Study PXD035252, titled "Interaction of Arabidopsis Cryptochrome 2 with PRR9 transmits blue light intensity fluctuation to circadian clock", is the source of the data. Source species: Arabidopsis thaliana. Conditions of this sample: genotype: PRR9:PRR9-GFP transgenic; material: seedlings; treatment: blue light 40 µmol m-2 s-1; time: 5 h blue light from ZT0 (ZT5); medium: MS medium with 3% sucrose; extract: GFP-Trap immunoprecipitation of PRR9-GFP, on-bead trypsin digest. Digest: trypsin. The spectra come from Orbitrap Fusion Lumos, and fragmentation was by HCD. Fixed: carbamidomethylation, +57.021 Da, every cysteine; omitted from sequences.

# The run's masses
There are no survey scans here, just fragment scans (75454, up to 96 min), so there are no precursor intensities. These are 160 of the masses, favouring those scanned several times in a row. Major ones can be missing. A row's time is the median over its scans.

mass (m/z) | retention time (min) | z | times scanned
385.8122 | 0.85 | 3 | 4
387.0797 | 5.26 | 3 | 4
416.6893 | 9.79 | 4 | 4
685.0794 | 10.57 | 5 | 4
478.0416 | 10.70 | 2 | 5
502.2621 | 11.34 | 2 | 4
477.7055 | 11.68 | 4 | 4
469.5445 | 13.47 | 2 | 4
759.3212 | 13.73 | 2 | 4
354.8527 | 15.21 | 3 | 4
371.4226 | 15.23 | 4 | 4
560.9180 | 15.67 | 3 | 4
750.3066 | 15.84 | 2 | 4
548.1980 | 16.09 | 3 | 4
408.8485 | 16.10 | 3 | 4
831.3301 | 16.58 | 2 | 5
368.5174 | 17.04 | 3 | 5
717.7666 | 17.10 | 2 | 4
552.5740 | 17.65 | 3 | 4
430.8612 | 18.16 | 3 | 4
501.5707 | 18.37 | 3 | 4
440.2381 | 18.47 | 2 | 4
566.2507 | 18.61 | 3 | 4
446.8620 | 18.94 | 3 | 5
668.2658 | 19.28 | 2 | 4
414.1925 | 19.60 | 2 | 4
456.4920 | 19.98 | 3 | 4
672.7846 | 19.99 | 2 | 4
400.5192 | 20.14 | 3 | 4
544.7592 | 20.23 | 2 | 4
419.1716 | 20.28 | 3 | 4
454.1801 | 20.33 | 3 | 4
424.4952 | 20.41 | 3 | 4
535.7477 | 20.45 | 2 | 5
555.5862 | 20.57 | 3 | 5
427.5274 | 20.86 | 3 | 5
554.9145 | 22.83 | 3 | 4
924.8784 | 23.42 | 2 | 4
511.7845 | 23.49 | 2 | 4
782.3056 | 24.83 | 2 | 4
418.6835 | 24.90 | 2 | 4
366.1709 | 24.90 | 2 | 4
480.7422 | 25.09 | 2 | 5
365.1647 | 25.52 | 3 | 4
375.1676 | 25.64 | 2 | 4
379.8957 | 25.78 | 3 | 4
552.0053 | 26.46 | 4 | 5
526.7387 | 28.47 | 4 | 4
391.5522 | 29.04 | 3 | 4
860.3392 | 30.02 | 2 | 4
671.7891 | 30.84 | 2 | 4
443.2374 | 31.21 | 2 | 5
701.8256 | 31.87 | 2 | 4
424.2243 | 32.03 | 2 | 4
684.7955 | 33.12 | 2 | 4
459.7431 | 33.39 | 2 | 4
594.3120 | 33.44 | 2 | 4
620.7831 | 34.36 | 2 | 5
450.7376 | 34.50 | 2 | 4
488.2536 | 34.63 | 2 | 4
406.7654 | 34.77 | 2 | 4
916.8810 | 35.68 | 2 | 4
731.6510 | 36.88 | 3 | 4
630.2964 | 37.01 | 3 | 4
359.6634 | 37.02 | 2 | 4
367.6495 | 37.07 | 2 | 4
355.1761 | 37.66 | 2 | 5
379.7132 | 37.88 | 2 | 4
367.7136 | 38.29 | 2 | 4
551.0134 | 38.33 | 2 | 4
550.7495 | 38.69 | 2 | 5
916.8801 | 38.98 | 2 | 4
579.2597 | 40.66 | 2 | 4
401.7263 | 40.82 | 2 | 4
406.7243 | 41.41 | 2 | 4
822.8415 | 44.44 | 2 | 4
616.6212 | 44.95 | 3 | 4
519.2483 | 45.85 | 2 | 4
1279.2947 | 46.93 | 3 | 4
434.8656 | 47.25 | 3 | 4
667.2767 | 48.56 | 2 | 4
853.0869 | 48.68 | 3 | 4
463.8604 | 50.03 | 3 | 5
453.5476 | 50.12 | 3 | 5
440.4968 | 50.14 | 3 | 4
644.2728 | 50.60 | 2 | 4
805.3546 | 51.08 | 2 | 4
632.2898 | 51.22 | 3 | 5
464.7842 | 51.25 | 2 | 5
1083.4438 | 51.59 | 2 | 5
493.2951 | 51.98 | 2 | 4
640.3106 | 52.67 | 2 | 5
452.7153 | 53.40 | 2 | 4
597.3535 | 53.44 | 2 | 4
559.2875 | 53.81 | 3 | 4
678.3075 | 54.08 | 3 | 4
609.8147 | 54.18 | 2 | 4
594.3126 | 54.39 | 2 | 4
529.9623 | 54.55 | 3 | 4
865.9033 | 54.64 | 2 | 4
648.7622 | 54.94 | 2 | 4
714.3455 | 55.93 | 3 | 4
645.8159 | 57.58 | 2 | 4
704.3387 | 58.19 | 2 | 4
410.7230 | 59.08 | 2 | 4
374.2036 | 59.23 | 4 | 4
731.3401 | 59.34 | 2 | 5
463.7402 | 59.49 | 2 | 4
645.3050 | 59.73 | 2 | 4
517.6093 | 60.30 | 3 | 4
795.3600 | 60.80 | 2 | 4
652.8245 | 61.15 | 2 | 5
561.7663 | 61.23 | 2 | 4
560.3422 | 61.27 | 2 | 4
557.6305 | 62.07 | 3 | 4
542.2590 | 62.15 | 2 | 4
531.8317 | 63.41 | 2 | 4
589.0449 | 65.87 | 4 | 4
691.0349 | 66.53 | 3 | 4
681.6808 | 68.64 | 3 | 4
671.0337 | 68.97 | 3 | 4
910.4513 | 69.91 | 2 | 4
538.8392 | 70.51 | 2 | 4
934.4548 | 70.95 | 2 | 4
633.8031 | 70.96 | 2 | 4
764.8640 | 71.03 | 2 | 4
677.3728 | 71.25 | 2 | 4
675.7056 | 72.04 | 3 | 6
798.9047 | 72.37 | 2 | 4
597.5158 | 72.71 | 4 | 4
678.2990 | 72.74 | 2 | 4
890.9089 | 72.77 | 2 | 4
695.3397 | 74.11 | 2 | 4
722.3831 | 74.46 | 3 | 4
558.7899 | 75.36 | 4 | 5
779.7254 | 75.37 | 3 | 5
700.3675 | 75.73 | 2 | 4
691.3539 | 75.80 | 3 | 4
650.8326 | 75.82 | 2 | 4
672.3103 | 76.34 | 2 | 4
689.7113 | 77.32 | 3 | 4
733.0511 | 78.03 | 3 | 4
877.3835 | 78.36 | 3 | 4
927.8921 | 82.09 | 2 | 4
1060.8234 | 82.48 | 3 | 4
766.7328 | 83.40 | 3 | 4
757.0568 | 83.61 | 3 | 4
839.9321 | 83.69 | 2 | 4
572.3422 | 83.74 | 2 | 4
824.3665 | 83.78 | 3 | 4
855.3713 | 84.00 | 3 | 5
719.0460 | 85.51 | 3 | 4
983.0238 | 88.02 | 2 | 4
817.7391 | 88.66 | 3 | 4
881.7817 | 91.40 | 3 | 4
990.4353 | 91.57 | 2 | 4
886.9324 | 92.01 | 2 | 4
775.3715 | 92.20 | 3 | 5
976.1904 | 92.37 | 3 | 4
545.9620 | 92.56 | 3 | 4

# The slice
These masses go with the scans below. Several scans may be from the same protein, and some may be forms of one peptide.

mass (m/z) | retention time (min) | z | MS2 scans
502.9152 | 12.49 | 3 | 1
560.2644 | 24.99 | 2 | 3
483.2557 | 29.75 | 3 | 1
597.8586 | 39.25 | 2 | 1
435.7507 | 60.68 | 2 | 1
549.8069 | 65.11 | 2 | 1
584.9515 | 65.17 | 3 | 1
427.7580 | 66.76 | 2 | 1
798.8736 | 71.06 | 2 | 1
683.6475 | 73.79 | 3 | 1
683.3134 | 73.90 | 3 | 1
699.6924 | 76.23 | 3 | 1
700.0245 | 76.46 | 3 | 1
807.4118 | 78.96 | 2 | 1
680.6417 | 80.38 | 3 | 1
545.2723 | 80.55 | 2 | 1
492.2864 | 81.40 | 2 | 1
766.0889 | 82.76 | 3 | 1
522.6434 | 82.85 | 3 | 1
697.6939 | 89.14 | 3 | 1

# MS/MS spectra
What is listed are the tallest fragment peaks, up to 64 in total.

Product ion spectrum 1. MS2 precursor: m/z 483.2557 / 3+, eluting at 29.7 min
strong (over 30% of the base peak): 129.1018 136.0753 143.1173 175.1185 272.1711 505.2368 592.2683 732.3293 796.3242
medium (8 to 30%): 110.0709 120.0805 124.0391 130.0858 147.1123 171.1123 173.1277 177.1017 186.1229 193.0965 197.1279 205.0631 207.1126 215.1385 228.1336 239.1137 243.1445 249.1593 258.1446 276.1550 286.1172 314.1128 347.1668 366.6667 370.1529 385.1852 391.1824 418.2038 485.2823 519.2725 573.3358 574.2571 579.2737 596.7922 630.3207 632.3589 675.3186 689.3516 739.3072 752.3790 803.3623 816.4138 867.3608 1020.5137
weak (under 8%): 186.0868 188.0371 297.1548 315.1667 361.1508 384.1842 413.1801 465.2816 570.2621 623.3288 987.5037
Matched peaks:
y1 +K 147.1123
y2 +E 276.1550
y3 +D 391.1824
y4 +K 519.2725
y5 +L 632.3589
y9 1020.5137
b2 +GK 186.1229
b3 +E 315.1667
b6 +IDS 630.3207
b8 +SV 816.4138
y1-H2O 129.1018
y1-NH3 130.0858
y2-H2O 258.1446
b3-H2O 297.1548
Putative peptide: GKEIDSSVLKDEK 90%
Source protein: Myosin-17 (XI-K, F4K5J1)

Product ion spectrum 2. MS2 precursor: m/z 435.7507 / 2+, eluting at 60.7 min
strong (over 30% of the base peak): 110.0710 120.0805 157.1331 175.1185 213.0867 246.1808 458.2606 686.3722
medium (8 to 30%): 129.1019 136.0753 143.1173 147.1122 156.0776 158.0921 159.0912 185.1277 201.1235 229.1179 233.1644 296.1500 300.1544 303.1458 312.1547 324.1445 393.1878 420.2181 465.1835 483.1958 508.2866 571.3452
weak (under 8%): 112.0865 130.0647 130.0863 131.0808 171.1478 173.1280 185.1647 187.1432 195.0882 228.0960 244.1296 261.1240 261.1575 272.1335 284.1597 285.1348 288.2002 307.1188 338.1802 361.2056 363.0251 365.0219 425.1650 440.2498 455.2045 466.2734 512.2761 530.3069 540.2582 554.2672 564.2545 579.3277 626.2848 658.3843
Matched peaks:
y1 +K 147.1122
y2 +V 246.1808
y3 +D 361.2056
y4 +P 458.2606
y5 +L 571.3452
y6 +D 686.3722
b2 +AI 185.1277
b3 +D 300.1544
y1-H2O 129.1019
y1-NH3 130.0863
y4-H2O 440.2498
a2 157.1331
int(PDV) 312.1547
Putative peptide: AIDLPDVK 99%
Source protein: Nucleoporin-like protein (At5g20200, F4K465)

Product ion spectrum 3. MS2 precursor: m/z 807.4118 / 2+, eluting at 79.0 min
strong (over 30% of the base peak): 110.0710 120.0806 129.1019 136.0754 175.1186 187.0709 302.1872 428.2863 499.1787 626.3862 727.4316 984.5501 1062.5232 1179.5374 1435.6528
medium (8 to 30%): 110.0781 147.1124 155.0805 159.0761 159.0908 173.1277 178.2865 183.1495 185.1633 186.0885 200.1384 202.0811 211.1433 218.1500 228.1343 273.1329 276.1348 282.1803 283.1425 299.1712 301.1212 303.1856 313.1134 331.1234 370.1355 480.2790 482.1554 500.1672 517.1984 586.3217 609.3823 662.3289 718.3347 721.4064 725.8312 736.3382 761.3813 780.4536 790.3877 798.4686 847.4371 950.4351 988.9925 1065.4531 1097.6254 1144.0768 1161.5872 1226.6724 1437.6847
Matched peaks:
y1 +K 147.1124
y2 +A 218.1500
y4 +PL 428.2863
y6 +PT 626.3862
y7 +T 727.4316
y8 +A 798.4686
y9 +W 984.5501
y10 +I 1097.6254
y11 +E 1226.6724
b2 +DA 187.0709
y1-H2O 129.1019
y2-H2O 200.1384
y8-H2O 780.4536
b4-H2O 370.1355
b5-H2O 499.1787
b5-NH3 500.1672
a2 159.0761
int(PLA) 282.1803
int(NSE-H2O) 313.1134
int(NSE) 331.1234
int(PTPLA) 480.2790
W immonium 159.0908
Putative peptide: DANSEIWATPTPLAK 75% or DANSELWATPTPLAK 25%
Mass alone cannot separate the I and L versions.
Source protein: Nucleoporin-like protein (At5g20200, F4K465)

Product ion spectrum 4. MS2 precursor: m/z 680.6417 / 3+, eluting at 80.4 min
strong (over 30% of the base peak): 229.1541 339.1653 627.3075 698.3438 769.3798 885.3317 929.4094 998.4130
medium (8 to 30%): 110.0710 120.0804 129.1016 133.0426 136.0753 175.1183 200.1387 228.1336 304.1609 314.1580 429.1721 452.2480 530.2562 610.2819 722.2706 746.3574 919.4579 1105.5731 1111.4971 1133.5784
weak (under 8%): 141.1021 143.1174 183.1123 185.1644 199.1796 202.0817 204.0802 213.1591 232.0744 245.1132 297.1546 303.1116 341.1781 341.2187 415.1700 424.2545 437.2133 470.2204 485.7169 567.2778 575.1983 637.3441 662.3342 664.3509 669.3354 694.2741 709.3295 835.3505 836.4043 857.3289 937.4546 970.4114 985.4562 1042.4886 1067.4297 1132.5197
Matched peaks:
y1 +R 175.1183
y2 +E 304.1609
y4 +PE 530.2562
y5 +P 627.3075
y5++ 314.1580
y6 +A 698.3438
y7 +A 769.3798
y8 +C 929.4094
y9 +L 1042.4886
b3 +NYH 415.1700
b4 +C 575.1983
b5 +F 722.2706
b6 +Y 885.3317
b7 +L 998.4130
b8 +L 1111.4971
y5-NH3 610.2819
a5 694.2741
int(CA-CO) 204.0802
int(CA) 232.0744
int(CAA) 303.1116
H immonium 110.0710
F immonium 120.0804
C(cam) immonium 133.0426
Y immonium 136.0753
Putative peptide: NYHCFYLLCAAPPEER 99%
Source protein: Myosin-17 (XI-K, F4K5J1)

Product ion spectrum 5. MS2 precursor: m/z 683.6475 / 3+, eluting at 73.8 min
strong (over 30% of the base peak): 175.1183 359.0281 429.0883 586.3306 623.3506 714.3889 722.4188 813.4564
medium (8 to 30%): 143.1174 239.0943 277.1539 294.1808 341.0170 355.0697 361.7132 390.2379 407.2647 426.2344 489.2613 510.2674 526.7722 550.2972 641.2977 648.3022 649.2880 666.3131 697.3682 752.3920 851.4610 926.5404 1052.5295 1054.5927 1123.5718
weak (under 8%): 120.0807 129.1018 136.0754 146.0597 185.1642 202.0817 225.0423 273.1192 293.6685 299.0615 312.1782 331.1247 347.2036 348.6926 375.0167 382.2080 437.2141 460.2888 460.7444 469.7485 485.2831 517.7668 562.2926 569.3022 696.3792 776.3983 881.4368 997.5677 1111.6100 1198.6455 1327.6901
Matched peaks:
y1 +R 175.1183
y3 +AT 347.2036
y4 +L 460.2888
y5 +Y 623.3506
y5++ 312.1782
y6 +E 752.3920
y7 +E 881.4368
Y immonium 136.0754
Putative peptide: CYKLDGVDDTEEYLATR as its M+1 isotope 90%
Source protein: Myosin-17 (XI-K, F4K5J1)

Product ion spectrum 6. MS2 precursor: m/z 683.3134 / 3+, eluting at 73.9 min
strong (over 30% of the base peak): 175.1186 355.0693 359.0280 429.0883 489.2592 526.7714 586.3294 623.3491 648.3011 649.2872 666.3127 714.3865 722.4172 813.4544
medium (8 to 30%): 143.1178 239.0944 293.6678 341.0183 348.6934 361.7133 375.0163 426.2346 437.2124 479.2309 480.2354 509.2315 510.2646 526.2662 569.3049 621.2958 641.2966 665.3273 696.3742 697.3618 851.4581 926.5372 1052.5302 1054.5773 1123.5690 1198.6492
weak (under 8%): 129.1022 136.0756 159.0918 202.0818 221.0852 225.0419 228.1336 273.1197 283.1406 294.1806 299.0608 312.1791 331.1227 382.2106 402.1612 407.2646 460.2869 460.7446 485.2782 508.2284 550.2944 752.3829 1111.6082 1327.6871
Matched peaks:
y1 +R 175.1186
y4 +LAT 460.2869
y5 +Y 623.3491
y5++ 312.1791
b4++ 283.1406
Y immonium 136.0756
Putative peptide: CYKLDGVDDTEEYLATR 65% or anything else 35%
Source protein: Myosin-17 (XI-K, F4K5J1), if the peptide is right

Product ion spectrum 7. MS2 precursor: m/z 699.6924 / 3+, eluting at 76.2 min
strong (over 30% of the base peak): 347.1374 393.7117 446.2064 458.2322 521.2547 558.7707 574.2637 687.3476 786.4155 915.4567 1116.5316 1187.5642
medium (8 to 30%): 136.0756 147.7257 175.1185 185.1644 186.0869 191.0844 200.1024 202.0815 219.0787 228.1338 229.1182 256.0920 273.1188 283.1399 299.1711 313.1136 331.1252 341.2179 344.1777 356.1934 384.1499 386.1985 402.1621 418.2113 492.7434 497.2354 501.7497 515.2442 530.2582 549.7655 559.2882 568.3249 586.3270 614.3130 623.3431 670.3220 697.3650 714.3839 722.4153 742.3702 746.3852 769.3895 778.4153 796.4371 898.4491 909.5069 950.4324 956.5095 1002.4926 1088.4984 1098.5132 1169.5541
Matched peaks: none
Putative peptide: unassigned

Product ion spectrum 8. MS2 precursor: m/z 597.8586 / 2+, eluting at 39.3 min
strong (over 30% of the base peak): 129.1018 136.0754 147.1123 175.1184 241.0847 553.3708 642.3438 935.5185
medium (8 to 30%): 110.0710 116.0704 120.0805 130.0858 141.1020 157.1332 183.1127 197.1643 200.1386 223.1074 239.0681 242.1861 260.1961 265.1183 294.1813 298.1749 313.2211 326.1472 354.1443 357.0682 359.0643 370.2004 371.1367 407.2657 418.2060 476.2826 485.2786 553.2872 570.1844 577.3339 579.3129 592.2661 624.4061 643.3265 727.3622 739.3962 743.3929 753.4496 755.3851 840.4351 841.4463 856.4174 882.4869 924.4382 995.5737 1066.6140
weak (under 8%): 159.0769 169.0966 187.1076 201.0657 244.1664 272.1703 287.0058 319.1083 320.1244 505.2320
Matched peaks:
y1 +K 147.1123
y2 +I 260.1961
y5 +PPV 553.3708
y6 +A 624.4061
y7 +E 753.4496
y8 +E 882.4869
y9 +I 995.5737
y10 +A 1066.6140
b2 +KA 200.1386
b3 +I 313.2211
b6 +EEA 642.3438
b7 +P 739.3962
b7++ 370.2004
b9 +PV 935.5185
y1-H2O 129.1018
y1-NH3 130.0858
y2-H2O 242.1861
b2-NH3 183.1127
int(PPV) 294.1813
int(PPVI) 407.2657
Putative peptide: KAIEEAPPVIK 99%
Source protein: Myosin-17 (XI-K, F4K5J1)

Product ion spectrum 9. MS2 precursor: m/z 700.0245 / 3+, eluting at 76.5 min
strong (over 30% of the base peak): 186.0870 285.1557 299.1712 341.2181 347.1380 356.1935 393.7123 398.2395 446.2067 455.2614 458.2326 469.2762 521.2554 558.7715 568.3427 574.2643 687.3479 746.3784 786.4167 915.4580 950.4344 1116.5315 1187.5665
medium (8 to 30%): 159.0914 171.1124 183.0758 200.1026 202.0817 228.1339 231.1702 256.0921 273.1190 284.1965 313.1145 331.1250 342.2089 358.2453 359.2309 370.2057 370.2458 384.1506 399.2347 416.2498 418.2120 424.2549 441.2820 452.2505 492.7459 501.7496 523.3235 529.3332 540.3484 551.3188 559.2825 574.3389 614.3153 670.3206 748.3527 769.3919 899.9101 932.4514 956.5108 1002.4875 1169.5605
Matched peaks: none
Putative peptide: none found

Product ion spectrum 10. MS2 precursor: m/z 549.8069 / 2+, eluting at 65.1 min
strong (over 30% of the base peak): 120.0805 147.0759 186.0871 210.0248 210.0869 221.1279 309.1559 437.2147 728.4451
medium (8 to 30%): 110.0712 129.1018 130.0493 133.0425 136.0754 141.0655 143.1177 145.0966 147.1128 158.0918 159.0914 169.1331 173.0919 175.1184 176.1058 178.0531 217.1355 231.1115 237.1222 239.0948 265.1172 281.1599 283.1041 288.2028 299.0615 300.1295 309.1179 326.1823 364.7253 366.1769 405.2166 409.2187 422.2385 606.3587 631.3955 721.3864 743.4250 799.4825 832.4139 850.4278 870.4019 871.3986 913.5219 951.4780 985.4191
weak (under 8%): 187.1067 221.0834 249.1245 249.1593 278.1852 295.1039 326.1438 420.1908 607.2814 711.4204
Matched peaks:
y1 +R 175.1184
y5 631.3955
y6 +P 728.4451
y6++ 364.7253
y7 +A 799.4825
y8 +N 913.5219
b2 +AN 186.0871
b3 +N 300.1295
y6-NH3 711.4204
b3-NH3 283.1041
a2 158.0918
F immonium 120.0805
Putative peptide: ANNAPPFLVR 99%
Source protein: Myosin-17 (XI-K, F4K5J1)
Probable second peptide in the scan: FTEDAIQFK/2 at m/z 549.78, with y1 147.1128, b2 249.1245, y3 422.2385, y5 606.3587, y6 721.3864, y7 850.4278, y8 951.4780

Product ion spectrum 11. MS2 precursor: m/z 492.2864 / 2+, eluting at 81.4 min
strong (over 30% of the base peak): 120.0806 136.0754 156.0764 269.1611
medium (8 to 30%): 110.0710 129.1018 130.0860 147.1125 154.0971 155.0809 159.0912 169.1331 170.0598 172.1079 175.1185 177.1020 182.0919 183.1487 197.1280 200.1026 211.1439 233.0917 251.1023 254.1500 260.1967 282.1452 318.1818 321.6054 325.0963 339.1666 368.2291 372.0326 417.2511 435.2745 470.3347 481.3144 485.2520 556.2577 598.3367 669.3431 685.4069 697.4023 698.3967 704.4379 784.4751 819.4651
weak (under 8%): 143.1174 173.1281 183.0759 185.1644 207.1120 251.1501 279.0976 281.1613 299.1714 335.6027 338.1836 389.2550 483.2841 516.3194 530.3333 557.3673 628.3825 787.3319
Matched peaks:
y1 +H 156.0764
y2 +I 269.1611
y3 +V 368.2291
y4 +L 481.3144
y5 +F 628.3825
y6 +G 685.4069
y7 +V 784.4751
b2 +QA 200.1026
b3 +V 299.1714
y2-H2O 251.1501
b2-H2O 182.0919
b2-NH3 183.0759
b3-H2O 281.1613
b3-NH3 282.1452
b4-H2O 338.1836
b4-NH3 339.1666
b5-H2O 485.2520
b6-H2O 598.3367
b7-H2O 697.4023
a2 172.1079
precursor-H2O++ 483.2841
int(GFL) 318.1818
int(VGFL) 417.2511
H immonium 110.0710
F immonium 120.0806
Putative peptide: QAVGFLVIH 99%
Source protein: Myosin-17 (XI-K, F4K5J1) (or a close relative)

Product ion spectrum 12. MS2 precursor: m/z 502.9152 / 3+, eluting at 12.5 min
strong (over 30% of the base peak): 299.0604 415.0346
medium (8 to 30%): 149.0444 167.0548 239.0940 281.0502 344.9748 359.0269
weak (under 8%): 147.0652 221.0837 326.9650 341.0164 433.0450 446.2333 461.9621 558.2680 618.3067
Matched peaks: none
Putative peptide: INGEEVHAHTTNGK 60% or anything else 40%
Source protein: Myosin-17 (XI-K, F4K5J1), if the peptide is right

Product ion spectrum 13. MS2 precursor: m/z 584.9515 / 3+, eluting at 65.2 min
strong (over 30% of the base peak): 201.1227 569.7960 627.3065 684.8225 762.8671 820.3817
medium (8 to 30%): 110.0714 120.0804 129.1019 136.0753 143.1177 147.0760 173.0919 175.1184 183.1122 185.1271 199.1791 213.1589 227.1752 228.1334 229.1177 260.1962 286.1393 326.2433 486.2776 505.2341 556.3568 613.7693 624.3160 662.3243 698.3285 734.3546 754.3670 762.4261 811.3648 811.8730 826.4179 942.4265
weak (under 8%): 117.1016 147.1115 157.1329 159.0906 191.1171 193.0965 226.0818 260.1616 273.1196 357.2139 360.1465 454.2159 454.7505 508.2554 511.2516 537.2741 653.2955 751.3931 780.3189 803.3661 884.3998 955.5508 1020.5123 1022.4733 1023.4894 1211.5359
Matched peaks:
y1 +R 175.1184
y7++ 454.7505
y9++ +TE 569.7960
y10++ +D 627.3065
y11++ +D 684.8225
y12++ +V 734.3546
y13++ +G 762.8671
y14++ +D 820.3817
b2 +LD 229.1177
b3 +G 286.1393
y4-NH3 486.2776
y6-NH3 762.4261
y8-NH3 1020.5123
y14-NH3++ 811.8730
a2 201.1227
int(LA-CO) 157.1329
int(AT) 173.0919
int(LA) 185.1271
Y immonium 136.0753
Putative peptide: LDGVDDTEEYLATRR 99%
Source protein: Myosin-17 (XI-K, F4K5J1)

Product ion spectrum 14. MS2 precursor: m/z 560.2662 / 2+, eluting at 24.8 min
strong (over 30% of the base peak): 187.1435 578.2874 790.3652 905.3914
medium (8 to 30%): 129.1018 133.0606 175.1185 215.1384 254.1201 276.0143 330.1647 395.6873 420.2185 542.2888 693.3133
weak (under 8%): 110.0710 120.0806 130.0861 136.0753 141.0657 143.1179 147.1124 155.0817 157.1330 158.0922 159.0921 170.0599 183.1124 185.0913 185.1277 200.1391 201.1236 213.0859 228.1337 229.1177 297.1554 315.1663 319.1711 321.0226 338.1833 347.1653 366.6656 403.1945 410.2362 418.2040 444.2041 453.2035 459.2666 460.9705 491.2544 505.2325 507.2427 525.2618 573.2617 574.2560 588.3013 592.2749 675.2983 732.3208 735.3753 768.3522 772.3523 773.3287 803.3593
Matched peaks:
y1 +R 175.1185
y3 +GS 319.1711
y4 +T 420.2185
y5 +A 491.2544
y6 +S 578.2874
y7 +D 693.3133
y8 +P 790.3652
y8++ 395.6873
y9 +D 905.3914
y9++ 453.2035
b2 +TL 215.1384
b3 +D 330.1647
y1-NH3 158.0922
y4-NH3 403.1945
y7-H2O 675.2983
y8-H2O 772.3523
a2 187.1435
int(DP-CO) 185.0913
int(LD-CO) 201.1236
int(DP) 213.0859
int(LD) 229.1177
Putative peptide: TLDPDSATGSR 99%
Source protein: Myosin-17 (XI-K, F4K5J1)

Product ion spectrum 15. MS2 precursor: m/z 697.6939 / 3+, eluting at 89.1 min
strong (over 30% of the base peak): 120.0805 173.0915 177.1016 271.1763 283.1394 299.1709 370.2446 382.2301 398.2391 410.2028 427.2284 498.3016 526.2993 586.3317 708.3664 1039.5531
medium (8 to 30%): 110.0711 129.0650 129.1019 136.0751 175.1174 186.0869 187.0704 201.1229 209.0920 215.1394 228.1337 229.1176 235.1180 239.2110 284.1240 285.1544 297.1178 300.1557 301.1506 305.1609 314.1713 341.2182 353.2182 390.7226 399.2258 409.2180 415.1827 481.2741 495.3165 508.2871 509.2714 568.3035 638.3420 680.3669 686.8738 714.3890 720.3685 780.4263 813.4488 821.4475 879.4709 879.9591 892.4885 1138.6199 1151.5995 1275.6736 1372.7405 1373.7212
Matched peaks:
y1 +R 175.1174
y3 +AY 409.2180
y4 +V 508.2871
y6 +AE 708.3664
y7 +I 821.4475
y8 +A 892.4885
y9 +F 1039.5531
y10 +V 1138.6199
y11 +H 1275.6736
y11++ 638.3420
y12 +P 1372.7405
y12++ 686.8738
y16++ 879.9591
b2 +GA 129.0650
b3 +G 186.0869
int(GEL) 300.1557
int(IAE) 314.1713
H immonium 110.0711
F immonium 120.0805
Y immonium 136.0751
Putative peptide: GAGFGELSPHVFAIAEVAYR 99%
Source protein: Myosin-17 (XI-K, F4K5J1)

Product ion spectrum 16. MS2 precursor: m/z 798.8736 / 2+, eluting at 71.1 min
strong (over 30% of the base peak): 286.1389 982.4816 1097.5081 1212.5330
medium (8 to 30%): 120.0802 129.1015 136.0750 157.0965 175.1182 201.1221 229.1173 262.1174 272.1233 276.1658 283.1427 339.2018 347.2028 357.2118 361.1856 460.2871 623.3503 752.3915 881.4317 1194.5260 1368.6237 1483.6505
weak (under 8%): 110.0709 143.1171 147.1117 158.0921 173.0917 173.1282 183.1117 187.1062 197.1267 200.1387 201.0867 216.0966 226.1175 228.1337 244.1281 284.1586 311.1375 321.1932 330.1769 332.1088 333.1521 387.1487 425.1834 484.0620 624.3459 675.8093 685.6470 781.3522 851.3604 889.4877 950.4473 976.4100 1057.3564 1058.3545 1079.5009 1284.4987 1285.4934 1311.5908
Relative to scan 13, this peptide measures about 156.10 Da lighter. Recurring here: scan 13's b2, b3 and y1.
Matched peaks:
y1 +R 175.1182
y2 +T 276.1658
y3 +A 347.2028
y4 +L 460.2871
y5 +Y 623.3503
y6 +E 752.3915
y7 +E 881.4317
y8 +T 982.4816
y9 +D 1097.5081
y10 +D 1212.5330
y11 +V 1311.5908
y12 +G 1368.6237
y13 +D 1483.6505
b2 +LD 229.1173
b3 +G 286.1389
y1-NH3 158.0921
y3-NH3 330.1769
y9-H2O 1079.5009
y10-H2O 1194.5260
y12-H2O++ 675.8093
a2 201.1221
int(GV-CO) 129.1015
int(GV) 157.0965
int(AT) 173.0917
int(DGV) 272.1233
int(DDT) 332.1088
int(DGVD) 387.1487
Y immonium 136.0750
Putative peptide: LDGVDDTEEYLATR 99%
Source protein: Myosin-17 (XI-K, F4K5J1)

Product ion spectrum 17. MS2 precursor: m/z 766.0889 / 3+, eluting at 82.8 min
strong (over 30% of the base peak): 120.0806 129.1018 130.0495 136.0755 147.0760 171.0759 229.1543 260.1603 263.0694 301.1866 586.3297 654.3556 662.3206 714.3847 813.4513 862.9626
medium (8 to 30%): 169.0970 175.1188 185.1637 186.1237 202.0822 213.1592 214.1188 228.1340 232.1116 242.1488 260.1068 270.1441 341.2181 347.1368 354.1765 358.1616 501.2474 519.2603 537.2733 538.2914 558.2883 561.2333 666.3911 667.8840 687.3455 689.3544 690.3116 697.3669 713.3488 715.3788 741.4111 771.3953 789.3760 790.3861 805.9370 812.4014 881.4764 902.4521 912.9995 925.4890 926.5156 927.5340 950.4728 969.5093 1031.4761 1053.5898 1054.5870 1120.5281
Matched peaks:
y1 +Q 147.0760
y2 +I 260.1603
b2 +CV 260.1068
b6 713.3488
b7 +V 812.4014
b8 +L 925.4890
b9 +K 1053.5898
b12++ +PAI 667.8840
b13++ +F 741.4111
b14++ +E 805.9370
b15++ +N 862.9626
b17++ +VN 969.5093
y1-NH3 130.0495
y2-H2O 242.1488
y3-H2O 341.2181
a2 232.1116
int(PAIFE) 558.2883
int(PNNVLK) 666.3911
F immonium 120.0806
b9 isotope 1054.5870
Putative peptide: CVKPNNVLKPAIFENVNVIQ 99%
Source protein: Myosin-17 (XI-K, F4K5J1)

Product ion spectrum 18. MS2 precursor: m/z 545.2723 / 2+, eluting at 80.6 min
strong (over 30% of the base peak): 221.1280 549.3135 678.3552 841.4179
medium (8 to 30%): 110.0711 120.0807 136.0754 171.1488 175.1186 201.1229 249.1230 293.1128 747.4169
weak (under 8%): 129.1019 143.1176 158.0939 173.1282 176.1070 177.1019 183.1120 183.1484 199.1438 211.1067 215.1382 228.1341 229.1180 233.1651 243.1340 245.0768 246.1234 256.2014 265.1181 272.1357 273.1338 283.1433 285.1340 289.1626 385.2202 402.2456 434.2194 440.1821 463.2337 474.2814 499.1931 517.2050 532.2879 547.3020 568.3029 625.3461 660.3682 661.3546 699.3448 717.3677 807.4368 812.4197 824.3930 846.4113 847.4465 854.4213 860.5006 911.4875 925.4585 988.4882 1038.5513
Matched peaks:
y1 +R 175.1186
y2 +N 289.1626
y3 +L 402.2456
y4 +F 549.3135
y5 +E 678.3552
y6 +Y 841.4179
y7 +F 988.4882
b2 +TF 249.1230
y1-NH3 158.0939
y2-NH3 272.1357
y3-NH3 385.2202
y4-NH3 532.2879
y6-NH3 824.3930
a2 221.1280
int(LN) 228.1341
int(YE-CO) 265.1181
int(YE) 293.1128
int(FYE) 440.1821
F immonium 120.0807
Y immonium 136.0754
Putative peptide: TFYEFLNR 99%
Source protein: Myosin-17 (XI-K, F4K5J1)

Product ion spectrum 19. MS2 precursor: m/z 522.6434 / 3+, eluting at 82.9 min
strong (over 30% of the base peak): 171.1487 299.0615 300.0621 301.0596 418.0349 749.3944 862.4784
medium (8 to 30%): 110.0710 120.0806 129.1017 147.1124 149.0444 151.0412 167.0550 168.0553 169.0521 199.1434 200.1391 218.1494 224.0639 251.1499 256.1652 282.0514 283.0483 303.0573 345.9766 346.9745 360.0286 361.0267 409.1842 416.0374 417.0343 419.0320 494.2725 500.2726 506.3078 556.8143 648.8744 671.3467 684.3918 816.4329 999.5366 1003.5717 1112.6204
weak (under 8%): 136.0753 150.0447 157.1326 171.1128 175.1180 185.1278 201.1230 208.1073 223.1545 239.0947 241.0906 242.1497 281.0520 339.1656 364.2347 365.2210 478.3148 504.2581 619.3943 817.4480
Matched peaks:
y1 +K 147.1124
y2 +A 218.1494
y3 +F 365.2210
y7 749.3944
y8 +L 862.4784
y9 +H 999.5366
y9++ 500.2726
y10 +L 1112.6204
y10++ 556.8143
y12++ +AI 648.8744
y13++ +A 684.3918
b2 +VV 199.1434
y1-H2O 129.1017
y2-H2O 200.1391
y2-NH3 201.1230
a2 171.1487
int(VAA) 242.1497
int(AAI) 256.1652
int(ILH) 364.2347
H immonium 110.0710
F immonium 120.0806
Putative peptide: VVAAILHLGNVNFAK 99%
Source protein: Myosin-17 (XI-K, F4K5J1)

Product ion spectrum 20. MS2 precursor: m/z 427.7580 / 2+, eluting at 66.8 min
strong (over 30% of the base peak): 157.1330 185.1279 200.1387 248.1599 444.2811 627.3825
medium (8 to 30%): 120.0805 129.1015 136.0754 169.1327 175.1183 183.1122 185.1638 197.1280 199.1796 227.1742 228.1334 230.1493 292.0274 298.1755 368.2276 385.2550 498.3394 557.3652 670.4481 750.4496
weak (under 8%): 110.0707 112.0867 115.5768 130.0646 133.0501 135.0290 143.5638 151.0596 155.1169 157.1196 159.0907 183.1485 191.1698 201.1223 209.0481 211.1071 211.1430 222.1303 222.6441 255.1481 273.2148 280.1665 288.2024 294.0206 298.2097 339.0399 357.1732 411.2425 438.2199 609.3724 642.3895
Matched peaks:
y1 +R 175.1183
y2 +L 288.2024
y3 +P 385.2550
y4 +I 498.3394
y5 +E 627.3825
b2 +NL 228.1334
b3 +E 357.1732
y3-NH3 368.2276
y5-H2O 609.3724
b2-NH3 211.1071
a2 200.1387
R-NH3 immonium 112.0867
Putative peptide: NLEIPLR 95%
Source protein: Nucleoporin-like protein (At5g20200, F4K465)

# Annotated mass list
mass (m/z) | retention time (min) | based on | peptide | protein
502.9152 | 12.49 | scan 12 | INGEEVHAHTTNGK (uncertain) | XI-K, if the peptide is right
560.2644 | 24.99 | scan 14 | TLDPDSATGSR | XI-K
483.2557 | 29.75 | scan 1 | GKEIDSSVLKDEK | XI-K
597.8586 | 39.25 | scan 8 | KAIEEAPPVIK | XI-K
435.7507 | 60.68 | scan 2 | AIDLPDVK | Nucleoporin-like protein (F4K465)
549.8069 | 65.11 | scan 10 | ANNAPPFLVR | XI-K
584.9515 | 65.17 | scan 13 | LDGVDDTEEYLATRR | XI-K
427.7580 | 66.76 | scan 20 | NLEIPLR | Nucleoporin-like protein (F4K465)
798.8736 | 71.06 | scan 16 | LDGVDDTEEYLATR | XI-K
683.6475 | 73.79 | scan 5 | CYKLDGVDDTEEYLATR as its M+1 isotope | XI-K
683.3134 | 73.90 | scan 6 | CYKLDGVDDTEEYLATR (uncertain) | XI-K, if the peptide is right
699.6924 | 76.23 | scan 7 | not assigned | -
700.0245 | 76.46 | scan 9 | not assigned | -
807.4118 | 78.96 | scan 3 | DANSEIWATPTPLAK (I or L uncertain) | Nucleoporin-like protein (F4K465)
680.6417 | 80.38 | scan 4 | NYHCFYLLCAAPPEER | XI-K
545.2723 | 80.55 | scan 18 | TFYEFLNR | XI-K
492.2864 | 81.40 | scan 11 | QAVGFLVIH | XI-K (or a close relative)
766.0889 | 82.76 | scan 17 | CVKPNNVLKPAIFENVNVIQ | XI-K
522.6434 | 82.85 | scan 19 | VVAAILHLGNVNFAK | XI-K
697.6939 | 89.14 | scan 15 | GAGFGELSPHVFAIAEVAYR | XI-K

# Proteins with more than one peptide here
- Scans 1, 4, 5, 8, 10, 11, 13, 14, 15, 16, 17, 18 and 19: 13 peptides of Myosin-17 (XI-K, F4K5J1). These scans cover residues 122-141, 253-268, 287-304, 322-349, 387-397, 630-649, 672-679, 953-963, 1335-1344 and 1408-1416 of its 1531 residues. 1 of the peptides could also come from a close relative. Scans 6 and 12 may belong here too.
- Scans 2, 3 and 20: 3 peptides of Nucleoporin-like protein (At5g20200, F4K465). These scans cover residues 186-193, 198-204 and 225-239 of its 762 residues.